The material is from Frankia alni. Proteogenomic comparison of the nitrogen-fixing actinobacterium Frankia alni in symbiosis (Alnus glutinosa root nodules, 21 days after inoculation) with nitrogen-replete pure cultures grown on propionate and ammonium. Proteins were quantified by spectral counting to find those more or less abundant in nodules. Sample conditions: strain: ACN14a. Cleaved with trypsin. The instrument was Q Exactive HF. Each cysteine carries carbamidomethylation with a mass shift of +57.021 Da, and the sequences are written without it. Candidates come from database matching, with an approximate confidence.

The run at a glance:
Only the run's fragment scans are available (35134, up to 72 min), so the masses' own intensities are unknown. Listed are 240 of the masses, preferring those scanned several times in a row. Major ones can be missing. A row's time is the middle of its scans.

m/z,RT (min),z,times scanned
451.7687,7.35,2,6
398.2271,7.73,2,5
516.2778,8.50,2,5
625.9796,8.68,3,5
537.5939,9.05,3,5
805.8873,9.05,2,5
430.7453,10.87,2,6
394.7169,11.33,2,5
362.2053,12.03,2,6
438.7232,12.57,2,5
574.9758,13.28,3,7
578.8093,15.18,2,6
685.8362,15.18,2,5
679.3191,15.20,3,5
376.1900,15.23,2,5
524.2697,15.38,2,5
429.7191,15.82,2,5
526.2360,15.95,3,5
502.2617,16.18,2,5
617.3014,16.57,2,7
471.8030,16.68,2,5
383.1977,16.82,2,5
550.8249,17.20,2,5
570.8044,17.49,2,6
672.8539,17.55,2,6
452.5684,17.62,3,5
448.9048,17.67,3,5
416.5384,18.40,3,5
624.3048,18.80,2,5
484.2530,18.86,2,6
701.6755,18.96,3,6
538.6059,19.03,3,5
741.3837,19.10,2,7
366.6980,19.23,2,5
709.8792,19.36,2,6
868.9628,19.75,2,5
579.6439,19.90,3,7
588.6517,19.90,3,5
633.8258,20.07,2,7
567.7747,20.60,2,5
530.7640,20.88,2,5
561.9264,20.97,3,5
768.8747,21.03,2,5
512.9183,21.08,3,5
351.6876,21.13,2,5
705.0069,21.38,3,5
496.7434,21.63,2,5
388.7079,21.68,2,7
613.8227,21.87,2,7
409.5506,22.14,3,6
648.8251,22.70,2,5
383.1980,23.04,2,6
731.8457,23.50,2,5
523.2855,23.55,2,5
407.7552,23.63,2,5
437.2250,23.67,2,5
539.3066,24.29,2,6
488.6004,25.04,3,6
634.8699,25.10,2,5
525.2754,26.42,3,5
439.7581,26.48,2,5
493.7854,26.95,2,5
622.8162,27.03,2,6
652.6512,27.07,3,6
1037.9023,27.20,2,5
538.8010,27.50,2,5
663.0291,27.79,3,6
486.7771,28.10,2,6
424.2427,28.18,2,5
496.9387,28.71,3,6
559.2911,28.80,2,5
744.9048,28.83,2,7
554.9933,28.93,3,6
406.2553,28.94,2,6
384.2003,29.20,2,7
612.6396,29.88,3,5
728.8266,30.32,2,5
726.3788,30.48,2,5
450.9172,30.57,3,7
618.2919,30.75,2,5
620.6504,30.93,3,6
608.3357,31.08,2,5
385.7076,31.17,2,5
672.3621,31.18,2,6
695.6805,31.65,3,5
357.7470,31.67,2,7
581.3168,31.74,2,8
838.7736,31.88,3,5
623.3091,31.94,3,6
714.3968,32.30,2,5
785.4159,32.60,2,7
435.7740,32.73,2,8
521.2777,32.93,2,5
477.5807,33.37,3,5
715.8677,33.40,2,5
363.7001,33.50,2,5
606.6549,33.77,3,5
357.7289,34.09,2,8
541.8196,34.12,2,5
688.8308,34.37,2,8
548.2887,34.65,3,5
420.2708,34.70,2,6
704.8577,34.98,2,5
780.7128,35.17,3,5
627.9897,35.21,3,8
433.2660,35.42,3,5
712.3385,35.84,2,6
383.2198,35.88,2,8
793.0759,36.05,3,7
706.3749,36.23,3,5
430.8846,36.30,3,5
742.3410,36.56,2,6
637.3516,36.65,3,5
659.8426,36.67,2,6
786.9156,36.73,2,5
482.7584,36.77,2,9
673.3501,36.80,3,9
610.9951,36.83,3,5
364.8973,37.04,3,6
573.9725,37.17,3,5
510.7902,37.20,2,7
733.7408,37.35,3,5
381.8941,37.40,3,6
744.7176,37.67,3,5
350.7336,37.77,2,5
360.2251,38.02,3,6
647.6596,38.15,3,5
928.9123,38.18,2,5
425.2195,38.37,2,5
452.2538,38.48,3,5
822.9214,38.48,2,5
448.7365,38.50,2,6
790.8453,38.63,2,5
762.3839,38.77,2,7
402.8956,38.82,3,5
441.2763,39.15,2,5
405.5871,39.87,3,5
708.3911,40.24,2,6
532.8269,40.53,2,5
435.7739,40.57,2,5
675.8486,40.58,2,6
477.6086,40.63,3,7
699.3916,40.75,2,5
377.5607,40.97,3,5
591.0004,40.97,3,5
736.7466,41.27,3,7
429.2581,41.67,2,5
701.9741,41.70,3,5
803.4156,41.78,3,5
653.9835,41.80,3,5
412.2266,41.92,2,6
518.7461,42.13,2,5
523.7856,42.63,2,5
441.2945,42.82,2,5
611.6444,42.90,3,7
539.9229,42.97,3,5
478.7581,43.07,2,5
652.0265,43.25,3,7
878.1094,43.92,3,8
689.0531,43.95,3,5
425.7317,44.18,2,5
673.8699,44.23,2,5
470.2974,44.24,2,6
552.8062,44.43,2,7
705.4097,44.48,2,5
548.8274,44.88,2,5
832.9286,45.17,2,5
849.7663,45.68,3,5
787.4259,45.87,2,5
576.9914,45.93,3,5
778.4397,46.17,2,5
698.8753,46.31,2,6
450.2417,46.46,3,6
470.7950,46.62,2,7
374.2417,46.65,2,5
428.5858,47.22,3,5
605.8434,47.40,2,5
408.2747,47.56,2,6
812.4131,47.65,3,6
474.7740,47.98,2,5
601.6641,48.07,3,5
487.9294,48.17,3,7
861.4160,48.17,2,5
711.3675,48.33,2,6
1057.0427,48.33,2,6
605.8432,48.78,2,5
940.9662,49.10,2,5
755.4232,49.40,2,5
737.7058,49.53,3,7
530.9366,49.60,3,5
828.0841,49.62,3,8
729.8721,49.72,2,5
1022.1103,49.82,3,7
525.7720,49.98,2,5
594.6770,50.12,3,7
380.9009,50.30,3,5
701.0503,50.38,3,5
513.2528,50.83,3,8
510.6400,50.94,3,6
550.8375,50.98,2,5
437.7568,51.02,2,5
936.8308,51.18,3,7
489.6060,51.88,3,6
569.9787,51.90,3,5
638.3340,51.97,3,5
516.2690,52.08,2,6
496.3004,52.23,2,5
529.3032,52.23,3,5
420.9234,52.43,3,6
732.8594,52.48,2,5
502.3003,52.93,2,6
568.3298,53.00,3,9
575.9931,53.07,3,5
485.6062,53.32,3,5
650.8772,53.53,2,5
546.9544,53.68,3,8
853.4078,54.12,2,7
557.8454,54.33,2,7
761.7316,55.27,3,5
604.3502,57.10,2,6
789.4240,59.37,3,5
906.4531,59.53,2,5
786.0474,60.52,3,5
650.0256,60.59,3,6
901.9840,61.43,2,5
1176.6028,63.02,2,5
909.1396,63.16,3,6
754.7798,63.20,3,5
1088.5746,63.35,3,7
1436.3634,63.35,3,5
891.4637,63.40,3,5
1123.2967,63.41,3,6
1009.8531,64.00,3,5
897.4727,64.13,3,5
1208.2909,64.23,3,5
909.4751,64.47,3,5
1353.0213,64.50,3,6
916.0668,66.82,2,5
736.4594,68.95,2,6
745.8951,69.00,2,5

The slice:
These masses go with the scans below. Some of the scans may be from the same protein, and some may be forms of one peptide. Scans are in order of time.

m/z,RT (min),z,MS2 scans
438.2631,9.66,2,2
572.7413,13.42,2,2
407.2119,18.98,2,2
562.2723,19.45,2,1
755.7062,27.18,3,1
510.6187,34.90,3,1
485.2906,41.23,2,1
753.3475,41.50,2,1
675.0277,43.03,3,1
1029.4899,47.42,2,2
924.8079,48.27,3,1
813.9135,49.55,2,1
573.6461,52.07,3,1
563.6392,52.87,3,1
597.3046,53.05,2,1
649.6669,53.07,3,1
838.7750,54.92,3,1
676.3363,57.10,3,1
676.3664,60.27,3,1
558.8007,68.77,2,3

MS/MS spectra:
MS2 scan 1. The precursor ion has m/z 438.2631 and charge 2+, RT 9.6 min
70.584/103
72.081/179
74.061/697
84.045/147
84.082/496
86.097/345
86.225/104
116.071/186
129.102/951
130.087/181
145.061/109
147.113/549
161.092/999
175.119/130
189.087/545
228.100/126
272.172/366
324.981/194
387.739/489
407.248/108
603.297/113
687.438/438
Potential peptides: no confident match

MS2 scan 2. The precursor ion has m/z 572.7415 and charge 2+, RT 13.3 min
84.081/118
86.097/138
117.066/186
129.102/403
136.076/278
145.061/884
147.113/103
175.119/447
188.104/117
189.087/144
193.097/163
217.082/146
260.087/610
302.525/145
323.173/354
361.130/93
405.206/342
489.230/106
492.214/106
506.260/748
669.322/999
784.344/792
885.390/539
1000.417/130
Potential peptides: {"SGDTDYTTER": "99%"}
Annotation: a2 117.066, imm. Y 136.076, b2 145.061, y1 175.119, int(DT-CO) 189.087, int(DT) 217.082, b3 260.087, b4 361.130, y3 405.206, y4-NH3 489.230, y4 506.260, y5 669.322, y6 784.344, y7 885.390, y8 1000.417

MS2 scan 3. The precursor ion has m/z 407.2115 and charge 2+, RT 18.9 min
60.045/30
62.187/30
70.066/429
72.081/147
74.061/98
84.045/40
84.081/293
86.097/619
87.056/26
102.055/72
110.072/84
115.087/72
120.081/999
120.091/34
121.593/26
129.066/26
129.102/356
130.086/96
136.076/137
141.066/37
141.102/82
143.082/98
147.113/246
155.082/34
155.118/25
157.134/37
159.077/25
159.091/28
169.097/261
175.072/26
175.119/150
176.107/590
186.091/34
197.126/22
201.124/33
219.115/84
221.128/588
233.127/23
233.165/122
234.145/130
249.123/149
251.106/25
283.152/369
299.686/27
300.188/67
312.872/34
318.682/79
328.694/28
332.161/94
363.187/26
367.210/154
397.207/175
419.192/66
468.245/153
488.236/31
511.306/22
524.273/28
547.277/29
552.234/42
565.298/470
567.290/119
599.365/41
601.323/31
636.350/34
Potential peptides: no confident match

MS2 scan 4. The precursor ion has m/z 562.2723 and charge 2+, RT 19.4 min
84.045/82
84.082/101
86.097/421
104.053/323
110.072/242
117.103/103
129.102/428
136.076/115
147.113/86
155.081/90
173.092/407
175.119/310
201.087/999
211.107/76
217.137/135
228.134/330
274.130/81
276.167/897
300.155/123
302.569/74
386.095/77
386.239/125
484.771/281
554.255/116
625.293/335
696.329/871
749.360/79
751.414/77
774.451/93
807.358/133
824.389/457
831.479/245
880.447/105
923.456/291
Potential peptides: {"AEVQAAYDTR": "99%"}
Annotation: imm. E-H2O 84.045, imm. Y 136.076, a2 173.092, y1 175.119, b2 201.087, int(VQ) 228.134, y2 276.167, b3 300.155, y4 554.255, y5 625.293, y6 696.329, y7-NH3 807.358, y7 824.389, y8 923.456

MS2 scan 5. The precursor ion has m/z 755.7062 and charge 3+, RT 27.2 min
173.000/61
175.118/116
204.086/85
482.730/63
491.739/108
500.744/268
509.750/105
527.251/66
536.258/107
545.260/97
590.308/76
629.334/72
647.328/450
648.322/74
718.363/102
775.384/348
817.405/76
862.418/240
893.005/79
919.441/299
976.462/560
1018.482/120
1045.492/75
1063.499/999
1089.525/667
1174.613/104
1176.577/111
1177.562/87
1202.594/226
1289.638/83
Potential peptides: no reliable match

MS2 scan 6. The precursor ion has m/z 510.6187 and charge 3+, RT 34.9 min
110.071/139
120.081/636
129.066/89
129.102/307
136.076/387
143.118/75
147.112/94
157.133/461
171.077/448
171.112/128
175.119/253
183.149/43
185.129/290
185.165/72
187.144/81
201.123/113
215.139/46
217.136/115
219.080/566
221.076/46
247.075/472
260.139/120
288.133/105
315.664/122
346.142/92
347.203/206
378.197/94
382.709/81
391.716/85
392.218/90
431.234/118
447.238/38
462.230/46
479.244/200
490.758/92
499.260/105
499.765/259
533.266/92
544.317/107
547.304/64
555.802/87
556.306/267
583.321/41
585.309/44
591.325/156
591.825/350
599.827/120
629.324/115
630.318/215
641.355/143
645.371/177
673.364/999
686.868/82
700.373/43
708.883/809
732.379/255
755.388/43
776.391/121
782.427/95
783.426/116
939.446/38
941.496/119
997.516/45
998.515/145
Potential peptides: {"IAFTRPLTPADTAR": "99%"}
Annotation: imm. F 120.081, a2 157.133, y1 175.119, b2 185.129, y6²⁺ 315.664, y3 347.203, y4 462.230, y5 533.266, b11-H2O²⁺ 583.321, y11-NH3²⁺ 591.325, y11²⁺ 599.827, y6 630.318, y12²⁺ 673.364, y13-NH3²⁺ 700.373, y13²⁺ 708.883, y9 941.496

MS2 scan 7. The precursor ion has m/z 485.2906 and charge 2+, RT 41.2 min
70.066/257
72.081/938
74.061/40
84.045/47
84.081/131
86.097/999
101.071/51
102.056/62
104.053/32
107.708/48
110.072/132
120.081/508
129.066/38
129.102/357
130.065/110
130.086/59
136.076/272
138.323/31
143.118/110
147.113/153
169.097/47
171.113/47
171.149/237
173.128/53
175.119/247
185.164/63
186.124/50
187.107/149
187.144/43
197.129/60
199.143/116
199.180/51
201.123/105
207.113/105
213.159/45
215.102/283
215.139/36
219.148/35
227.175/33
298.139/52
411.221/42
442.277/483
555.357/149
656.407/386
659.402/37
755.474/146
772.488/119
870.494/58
Potential peptides: {"VDVTLPVAR": "99%"}
Annotation: imm. P 70.066, imm. V 72.081, imm. T 74.061, imm. L/I 86.097, int(VA-CO) 143.118, int(VA) 171.113, int(VT-CO) 173.128, y1 175.119, a2 187.107, int(TL-CO) 187.144, int(PV) 197.129, int(VT) 201.123, b2 215.102, int(TL) 215.139, y4 442.277, y5 555.357, y6 656.407, y7 755.474, y8 870.494

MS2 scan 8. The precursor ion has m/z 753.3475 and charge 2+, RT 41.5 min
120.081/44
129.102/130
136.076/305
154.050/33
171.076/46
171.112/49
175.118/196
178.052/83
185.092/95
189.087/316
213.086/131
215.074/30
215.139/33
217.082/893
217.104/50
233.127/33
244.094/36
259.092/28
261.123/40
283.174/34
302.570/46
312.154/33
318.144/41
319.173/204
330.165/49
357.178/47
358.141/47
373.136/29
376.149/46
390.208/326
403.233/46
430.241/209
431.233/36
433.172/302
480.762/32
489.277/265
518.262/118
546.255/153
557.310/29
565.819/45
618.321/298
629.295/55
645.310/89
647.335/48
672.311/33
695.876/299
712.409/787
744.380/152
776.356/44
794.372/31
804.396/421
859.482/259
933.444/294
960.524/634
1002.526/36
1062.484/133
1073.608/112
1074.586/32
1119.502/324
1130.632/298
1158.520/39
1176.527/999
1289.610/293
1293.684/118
Potential peptides: no confident match

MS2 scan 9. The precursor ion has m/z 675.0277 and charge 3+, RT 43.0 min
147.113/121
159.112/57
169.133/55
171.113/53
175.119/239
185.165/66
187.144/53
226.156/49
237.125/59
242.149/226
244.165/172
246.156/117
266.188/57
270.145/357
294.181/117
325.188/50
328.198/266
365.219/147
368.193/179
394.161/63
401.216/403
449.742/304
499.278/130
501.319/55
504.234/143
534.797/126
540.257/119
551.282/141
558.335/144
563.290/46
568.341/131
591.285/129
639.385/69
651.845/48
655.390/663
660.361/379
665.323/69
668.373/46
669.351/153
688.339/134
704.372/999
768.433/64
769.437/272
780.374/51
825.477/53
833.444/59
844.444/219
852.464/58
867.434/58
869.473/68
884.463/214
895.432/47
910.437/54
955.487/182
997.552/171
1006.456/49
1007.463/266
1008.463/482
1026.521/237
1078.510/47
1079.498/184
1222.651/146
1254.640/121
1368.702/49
Potential peptides: {"YRDGVIPPVAADNPGAAALR": "99%"}
Annotation: int(VA) 171.113, y1 175.119, int(VAA) 242.149, int(PPV) 294.181, y7²⁺ 328.198, int(PPVA) 365.219, int(PGAAA) 368.193, b7²⁺ 401.216, b8²⁺ 449.742, b9²⁺ 499.278, y5 501.319, b10²⁺ 534.797, int(PPVAAD) 551.282, y6 558.335, a5 563.290, b5 591.285, y14-NH3²⁺ 651.845, y7 655.390, y14²⁺ 660.361, precursor-NH3³⁺ 669.351, b6 704.372, y8 769.437, y18²⁺ 852.464, y9-NH3 867.434, y9 884.463, y10 955.487, b9 997.552, y11 1026.521, y13 1222.651, b12 1254.640, b13 1368.702

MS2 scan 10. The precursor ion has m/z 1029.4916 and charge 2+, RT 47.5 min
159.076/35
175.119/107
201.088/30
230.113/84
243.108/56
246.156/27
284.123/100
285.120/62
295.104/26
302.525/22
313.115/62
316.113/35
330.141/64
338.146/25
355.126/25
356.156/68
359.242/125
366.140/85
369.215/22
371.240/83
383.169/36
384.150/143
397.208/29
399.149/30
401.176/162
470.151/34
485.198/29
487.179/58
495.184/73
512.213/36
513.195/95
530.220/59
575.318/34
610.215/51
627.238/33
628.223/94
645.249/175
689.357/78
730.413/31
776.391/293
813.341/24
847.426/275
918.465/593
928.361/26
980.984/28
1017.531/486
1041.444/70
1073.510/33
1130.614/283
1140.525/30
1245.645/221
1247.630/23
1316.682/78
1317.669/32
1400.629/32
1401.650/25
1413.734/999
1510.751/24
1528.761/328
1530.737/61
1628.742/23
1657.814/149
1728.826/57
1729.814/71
Potential peptides: {"SAGNAEDPADIVAASNTDALR": "99%"}
Annotation: b2 159.076, y1 175.119, int(AE) 201.088, int(AAS) 230.113, int(AGN) 243.108, int(DPA) 284.123, b4-NH3 313.115, int(AED) 316.113, b4 330.141, y3 359.242, b5-H2O 383.169, b5-NH3 384.150, int(PADI) 397.208, int(DPAD) 399.149, b5 401.176, b6-H2O 512.213, b6-NH3 513.195, b6 530.220, y5 575.318, b7-H2O 627.238, b7-NH3 628.223, b7 645.249, y6 689.357, y7 776.391, b9 813.341, y8 847.426, y9 918.465, b10 928.361, y10 1017.531, b11 1041.444, y11 1130.614, b12 1140.525, y12 1245.645, y13 1316.682, y14 1413.734, y15-H2O 1510.751, y15 1528.761, y16 1657.814, y17 1728.826

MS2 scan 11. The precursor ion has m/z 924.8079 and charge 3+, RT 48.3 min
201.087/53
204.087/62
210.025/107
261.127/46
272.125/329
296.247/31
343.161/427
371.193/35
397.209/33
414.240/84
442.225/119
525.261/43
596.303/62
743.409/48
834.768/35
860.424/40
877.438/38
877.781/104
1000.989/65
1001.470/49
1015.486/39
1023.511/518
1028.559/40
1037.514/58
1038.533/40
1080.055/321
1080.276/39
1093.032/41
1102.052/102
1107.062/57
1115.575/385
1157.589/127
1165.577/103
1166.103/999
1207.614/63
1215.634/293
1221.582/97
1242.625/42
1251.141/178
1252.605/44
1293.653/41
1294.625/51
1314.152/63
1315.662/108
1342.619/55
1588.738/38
Potential peptides: {"AAEAVTAIGNEGNRYVEAARPWDLAK": "90%"}
Annotation: int(AE) 201.087, b3 272.125, b4 343.161, int(AEAV) 371.193, b5 442.225, b6-H2O 525.261, b7-H2O 596.303, y18²⁺ 1023.511, y19²⁺ 1080.055, y20-NH3²⁺ 1107.062, y20²⁺ 1115.575, y21-NH3²⁺ 1157.589, y21²⁺ 1166.103, y22²⁺ 1215.634, b23²⁺ 1221.582, y23-NH3²⁺ 1242.625, y23²⁺ 1251.141, y24²⁺ 1315.662

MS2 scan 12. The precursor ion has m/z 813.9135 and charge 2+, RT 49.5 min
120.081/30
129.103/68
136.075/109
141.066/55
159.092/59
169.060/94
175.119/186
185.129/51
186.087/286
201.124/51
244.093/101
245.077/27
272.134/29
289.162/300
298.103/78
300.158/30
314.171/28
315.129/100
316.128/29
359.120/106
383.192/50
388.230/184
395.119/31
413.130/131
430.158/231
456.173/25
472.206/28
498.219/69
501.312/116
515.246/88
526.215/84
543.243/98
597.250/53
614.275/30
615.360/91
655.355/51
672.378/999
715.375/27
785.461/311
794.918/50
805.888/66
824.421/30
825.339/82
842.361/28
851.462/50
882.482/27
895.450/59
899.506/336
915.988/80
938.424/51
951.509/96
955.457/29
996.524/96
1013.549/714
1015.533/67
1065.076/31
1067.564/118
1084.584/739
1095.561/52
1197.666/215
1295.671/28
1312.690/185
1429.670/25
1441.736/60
Potential peptides: {"ANEDLANNIGNLVNR": "99%"}
Annotation: b2-NH3 169.060, y1 175.119, int(LA) 185.129, b2 186.087, int(NE) 244.093, int(ED) 245.077, y2-NH3 272.134, y2 289.162, b3-NH3 298.103, b3 315.129, int(NED) 359.120, y3 388.230, b4-NH3 413.130, b4 430.158, int(NEDL) 472.206, y4 501.312, a5 515.246, b5-NH3 526.215, b5 543.243, b6-NH3 597.250, b6 614.275, y5 615.360, y6-NH3 655.355, y6 672.378, y7 785.461, b8-NH3 825.339, b8 842.361, y8-NH3 882.482, y8 899.506, b9-NH3 938.424, b9 955.457, y9-NH3 996.524, y9 1013.549, y10-NH3 1067.564, y10 1084.584, y11 1197.666, y12-NH3 1295.671, y12 1312.690, y13 1441.736

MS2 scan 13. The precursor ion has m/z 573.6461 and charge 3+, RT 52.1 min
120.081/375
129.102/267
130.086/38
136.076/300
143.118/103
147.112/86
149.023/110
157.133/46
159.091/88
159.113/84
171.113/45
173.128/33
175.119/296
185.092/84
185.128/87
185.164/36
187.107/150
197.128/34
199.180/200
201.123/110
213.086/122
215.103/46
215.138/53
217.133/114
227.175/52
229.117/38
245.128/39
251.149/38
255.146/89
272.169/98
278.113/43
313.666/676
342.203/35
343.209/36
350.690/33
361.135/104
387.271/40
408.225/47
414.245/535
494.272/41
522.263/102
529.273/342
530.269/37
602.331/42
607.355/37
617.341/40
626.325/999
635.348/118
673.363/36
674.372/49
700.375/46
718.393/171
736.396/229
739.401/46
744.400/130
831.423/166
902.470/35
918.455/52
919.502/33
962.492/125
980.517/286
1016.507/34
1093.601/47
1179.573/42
Potential peptides: {"ELAAHLTPFLPDAAPR": "99%"}
Annotation: imm. F 120.081, int(LA-CO) 157.133, y1 175.119, int(PD-CO) 185.092, int(LA) 185.128, int(PD) 213.086, a2 215.138, int(PF-CO) 217.133, int(PF) 245.128, int(HL) 251.149, y2-NH3 255.146, y2 272.169, y6²⁺ 313.666, y3 343.209, b8-H2O²⁺ 408.225, y4 414.245, a5 494.272, b5 522.263, y5 529.273, a6 607.355, b6-H2O 617.341, y6 626.325, b6 635.348, b7-H2O 718.393, b7 736.396, y7 739.401, b9 980.517, b10 1093.601

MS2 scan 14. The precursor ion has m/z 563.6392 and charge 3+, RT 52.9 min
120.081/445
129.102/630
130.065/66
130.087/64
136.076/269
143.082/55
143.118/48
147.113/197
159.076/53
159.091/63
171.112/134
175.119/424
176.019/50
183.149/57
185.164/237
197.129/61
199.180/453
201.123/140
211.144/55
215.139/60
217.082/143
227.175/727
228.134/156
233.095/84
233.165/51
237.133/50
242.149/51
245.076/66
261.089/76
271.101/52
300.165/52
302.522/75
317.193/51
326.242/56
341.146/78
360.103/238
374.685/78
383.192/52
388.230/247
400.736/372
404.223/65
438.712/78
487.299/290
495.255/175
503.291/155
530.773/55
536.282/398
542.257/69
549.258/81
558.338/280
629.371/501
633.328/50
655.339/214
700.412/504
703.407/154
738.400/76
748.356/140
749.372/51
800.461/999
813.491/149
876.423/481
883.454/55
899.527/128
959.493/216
Potential peptides: {"VHALDPDQLAAAVAAAR": "99%"}
Annotation: y1 175.119, b2 237.133, int(AAV) 242.149, y3-NH3 300.165, y3 317.193, int(PDQ) 341.146, b7²⁺ 374.685, y4 388.230, b8²⁺ 438.712, y5 487.299, b9²⁺ 495.255, b10²⁺ 530.773, b5 536.282, y6 558.338, y7 629.371, b6 633.328, y8 700.412, b7 748.356, y9 813.491, b8 876.423

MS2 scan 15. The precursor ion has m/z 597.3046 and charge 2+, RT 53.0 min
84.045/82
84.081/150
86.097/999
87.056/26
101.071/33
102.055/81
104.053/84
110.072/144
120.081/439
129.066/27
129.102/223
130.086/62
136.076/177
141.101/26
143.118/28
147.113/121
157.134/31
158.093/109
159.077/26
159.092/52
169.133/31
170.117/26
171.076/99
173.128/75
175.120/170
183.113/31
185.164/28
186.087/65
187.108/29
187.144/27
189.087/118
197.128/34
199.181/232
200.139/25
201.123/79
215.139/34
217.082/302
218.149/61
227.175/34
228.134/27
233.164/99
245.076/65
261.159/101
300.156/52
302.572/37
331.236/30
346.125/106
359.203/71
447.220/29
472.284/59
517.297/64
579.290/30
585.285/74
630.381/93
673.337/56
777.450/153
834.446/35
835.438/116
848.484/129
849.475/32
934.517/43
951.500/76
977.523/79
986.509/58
Potential peptides: {"TDEAFLDAIAK": "99%"}
Annotation: imm. E-H2O 84.045, imm. K-NH3 84.081, imm. L/I 86.097, imm. E 102.055, imm. F 120.081, y1-H2O 129.102, y1-NH3 130.086, y1 147.113, a2 189.087, y2-H2O 200.139, y2-NH3 201.123, b2 217.082, y2 218.149, int(FL-CO) 233.164, int(DE) 245.076, int(FL) 261.159, int(LDA) 300.156, y3 331.236, b3 346.125, int(AFLD) 447.220, y5 517.297, y6 630.381, y7 777.450, y8 848.484, y9 977.523

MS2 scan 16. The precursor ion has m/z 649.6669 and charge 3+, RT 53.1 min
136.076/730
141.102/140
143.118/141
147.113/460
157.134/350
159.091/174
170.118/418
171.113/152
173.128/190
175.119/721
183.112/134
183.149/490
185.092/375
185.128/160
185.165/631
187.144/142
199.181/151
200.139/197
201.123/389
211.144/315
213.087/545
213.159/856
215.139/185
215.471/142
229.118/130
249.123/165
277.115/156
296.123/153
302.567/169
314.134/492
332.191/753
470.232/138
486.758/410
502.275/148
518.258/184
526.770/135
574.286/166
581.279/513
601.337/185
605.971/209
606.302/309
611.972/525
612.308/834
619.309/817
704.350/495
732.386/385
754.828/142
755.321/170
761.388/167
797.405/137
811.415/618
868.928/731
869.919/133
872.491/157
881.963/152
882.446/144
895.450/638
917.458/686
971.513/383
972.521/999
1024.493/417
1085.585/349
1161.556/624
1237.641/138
Potential peptides: {"LPDTIFVHEYLTADGQK": "99%"}
Annotation: imm. Y 136.076, y1 147.113, a2 183.149, int(PD-CO) 185.092, int(TI-CO) 187.144, b2 211.144, int(PD) 213.087, int(TI) 215.139, int(PDT-H2O) 296.123, int(PDT) 314.134, y3 332.191, y5 518.258, b9²⁺ 526.770, int(PDTIF) 574.286, y10²⁺ 581.279, y16³⁺ 611.972, y16³⁺ iso1 612.308, y6 619.309, y12²⁺ 704.350, y7 732.386, y14²⁺ 811.415, y15²⁺ 868.928, y8 895.450, y16²⁺ 917.458, y9 1024.493, y10 1161.556

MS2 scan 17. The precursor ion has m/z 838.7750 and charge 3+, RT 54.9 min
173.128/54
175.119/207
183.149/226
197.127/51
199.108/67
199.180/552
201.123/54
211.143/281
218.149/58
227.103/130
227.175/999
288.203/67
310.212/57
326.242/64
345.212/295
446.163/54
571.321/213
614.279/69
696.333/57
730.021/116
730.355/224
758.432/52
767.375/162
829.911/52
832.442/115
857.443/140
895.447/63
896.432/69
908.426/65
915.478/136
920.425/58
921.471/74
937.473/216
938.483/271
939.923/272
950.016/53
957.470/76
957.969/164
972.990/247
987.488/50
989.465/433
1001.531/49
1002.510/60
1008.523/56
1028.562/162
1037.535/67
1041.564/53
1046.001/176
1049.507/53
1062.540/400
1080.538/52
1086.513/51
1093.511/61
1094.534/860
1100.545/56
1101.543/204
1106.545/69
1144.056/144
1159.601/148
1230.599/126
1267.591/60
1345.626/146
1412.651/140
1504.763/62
Potential peptides: unassigned

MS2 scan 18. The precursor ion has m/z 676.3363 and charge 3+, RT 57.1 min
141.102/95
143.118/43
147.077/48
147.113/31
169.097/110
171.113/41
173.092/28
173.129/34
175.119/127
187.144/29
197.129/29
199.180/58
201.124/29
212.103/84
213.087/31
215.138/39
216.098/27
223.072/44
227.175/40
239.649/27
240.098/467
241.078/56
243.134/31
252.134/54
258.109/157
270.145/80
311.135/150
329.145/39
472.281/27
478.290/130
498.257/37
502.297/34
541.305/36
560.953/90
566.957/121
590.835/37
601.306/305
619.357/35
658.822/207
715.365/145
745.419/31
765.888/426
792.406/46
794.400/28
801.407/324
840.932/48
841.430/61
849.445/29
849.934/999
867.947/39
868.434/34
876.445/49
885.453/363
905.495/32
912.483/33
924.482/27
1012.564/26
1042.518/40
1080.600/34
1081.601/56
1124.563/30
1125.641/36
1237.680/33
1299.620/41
Potential peptides: {"EQAPATIDAAFTAFDFRR": "99%"}
Annotation: int(AP-CO) 141.102, int(AP) 169.097, int(AT) 173.092, y1 175.119, int(TI-CO) 187.144, int(TI-H2O) 197.129, int(TI) 215.138, y3²⁺ 239.649, b2-H2O 240.098, int(PAT-H2O) 252.134, b2 258.109, int(PAT) 270.145, b3-H2O 311.135, b3 329.145, y3 478.290, int(PATID) 498.257, y15³⁺ 566.957, y10²⁺ 601.306, y11²⁺ 658.822, y12²⁺ 715.365, y13²⁺ 765.888, y14-H2O²⁺ 792.406, y6-NH3 794.400, y14²⁺ 801.407, y15-H2O²⁺ 840.932, y15-H2O²⁺ iso1 841.430, y15²⁺ 849.934, y16-H2O²⁺ 876.445, y16²⁺ 885.453, y8-NH3 1042.518, y11-NH3 1299.620

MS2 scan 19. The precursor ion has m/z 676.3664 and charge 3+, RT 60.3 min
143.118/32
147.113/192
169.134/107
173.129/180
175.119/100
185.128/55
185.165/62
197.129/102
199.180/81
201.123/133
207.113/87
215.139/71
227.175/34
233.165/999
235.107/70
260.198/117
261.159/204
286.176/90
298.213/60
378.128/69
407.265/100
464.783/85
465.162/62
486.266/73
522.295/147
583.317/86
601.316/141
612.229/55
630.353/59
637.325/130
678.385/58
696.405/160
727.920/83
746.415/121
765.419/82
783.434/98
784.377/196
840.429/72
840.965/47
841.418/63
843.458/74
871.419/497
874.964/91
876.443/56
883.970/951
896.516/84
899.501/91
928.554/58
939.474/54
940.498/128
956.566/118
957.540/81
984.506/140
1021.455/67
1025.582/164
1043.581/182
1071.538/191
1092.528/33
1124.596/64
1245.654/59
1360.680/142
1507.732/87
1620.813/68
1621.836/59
Potential peptides: {"FISLREPLSLSFDDFIK": "99%"}
Annotation: y1 147.113, int(IS-CO) 173.129, int(IS) 201.123, int(SF-CO) 207.113, a2 233.165, int(SF) 235.107, y2 260.198, b2 261.159, int(FDD) 378.128, y3 407.265, int(SFDD) 465.162, int(SLRE) 486.266, y4 522.295, y5 637.325, b6 746.415, y6 784.377, b7 843.458, y7 871.419, y15-H2O²⁺ 874.964, y15²⁺ 883.970, y16²⁺ 940.498, b8 956.566, y8 984.506, b9-H2O 1025.582, b9 1043.581, y9 1071.538, b14 1620.813

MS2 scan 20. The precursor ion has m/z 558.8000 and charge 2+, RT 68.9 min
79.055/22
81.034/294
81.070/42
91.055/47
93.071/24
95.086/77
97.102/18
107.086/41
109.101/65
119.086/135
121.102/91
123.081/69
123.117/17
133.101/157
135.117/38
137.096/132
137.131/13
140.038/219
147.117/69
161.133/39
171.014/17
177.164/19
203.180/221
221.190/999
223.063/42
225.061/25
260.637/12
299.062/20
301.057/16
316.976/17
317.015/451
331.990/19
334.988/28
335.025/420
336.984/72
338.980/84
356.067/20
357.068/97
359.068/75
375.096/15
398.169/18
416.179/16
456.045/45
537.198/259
Potential peptides: no confident match

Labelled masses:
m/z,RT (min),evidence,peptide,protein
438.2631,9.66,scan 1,unknown,-
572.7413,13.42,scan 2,SGDTDYTTER,metG
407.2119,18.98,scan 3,unknown,-
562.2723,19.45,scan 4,AEVQAAYDTR,pheS
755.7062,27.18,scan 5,unknown,-
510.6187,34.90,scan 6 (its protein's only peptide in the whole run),IAFTRPLTPADTAR,N-acetyltransferase domain-containing protein (Q0RJC8) (rests on one peptide)
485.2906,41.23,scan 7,VDVTLPVAR,pheS
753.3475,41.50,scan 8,unknown,-
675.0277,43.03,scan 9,YRDGVIPPVAADNPGAAALR,metG
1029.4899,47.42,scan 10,SAGNAEDPADIVAASNTDALR,metG
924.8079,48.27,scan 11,AAEAVTAIGNEGNRYVEAARPWDLAK,metG
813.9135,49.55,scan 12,ANEDLANNIGNLVNR,metG
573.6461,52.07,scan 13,ELAAHLTPFLPDAAPR,metG
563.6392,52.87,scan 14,VHALDPDQLAAAVAAAR,pheS
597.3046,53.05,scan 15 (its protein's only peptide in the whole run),TDEAFLDAIAK,"ABC transporter, substrate-binding protein (Q0RQG3) (rests on one peptide)"
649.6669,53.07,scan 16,LPDTIFVHEYLTADGQK,metG
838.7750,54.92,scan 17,unknown,-
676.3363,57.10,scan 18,EQAPATIDAAFTAFDFRR,metG
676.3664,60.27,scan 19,FISLREPLSLSFDDFIK,metG
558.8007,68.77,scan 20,unknown,-

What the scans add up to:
- Scans 2, 9, 10, 11, 12, 13, 16, 18 and 19: 9 peptides of methionine--tRNA ligase (metG, Q0RS10). These scans cover residues 77-93, 285-301, 305-325, 335-344, 349-363, 371-390, 394-437 and 462-477 of its 503 residues.
- Scans 4, 7 and 14: 3 peptides of Phenylalanine--tRNA ligase alpha subunit (pheS, Q0RFA3). These scans cover residues 13-29, 83-92 and 110-118 of its 367 residues.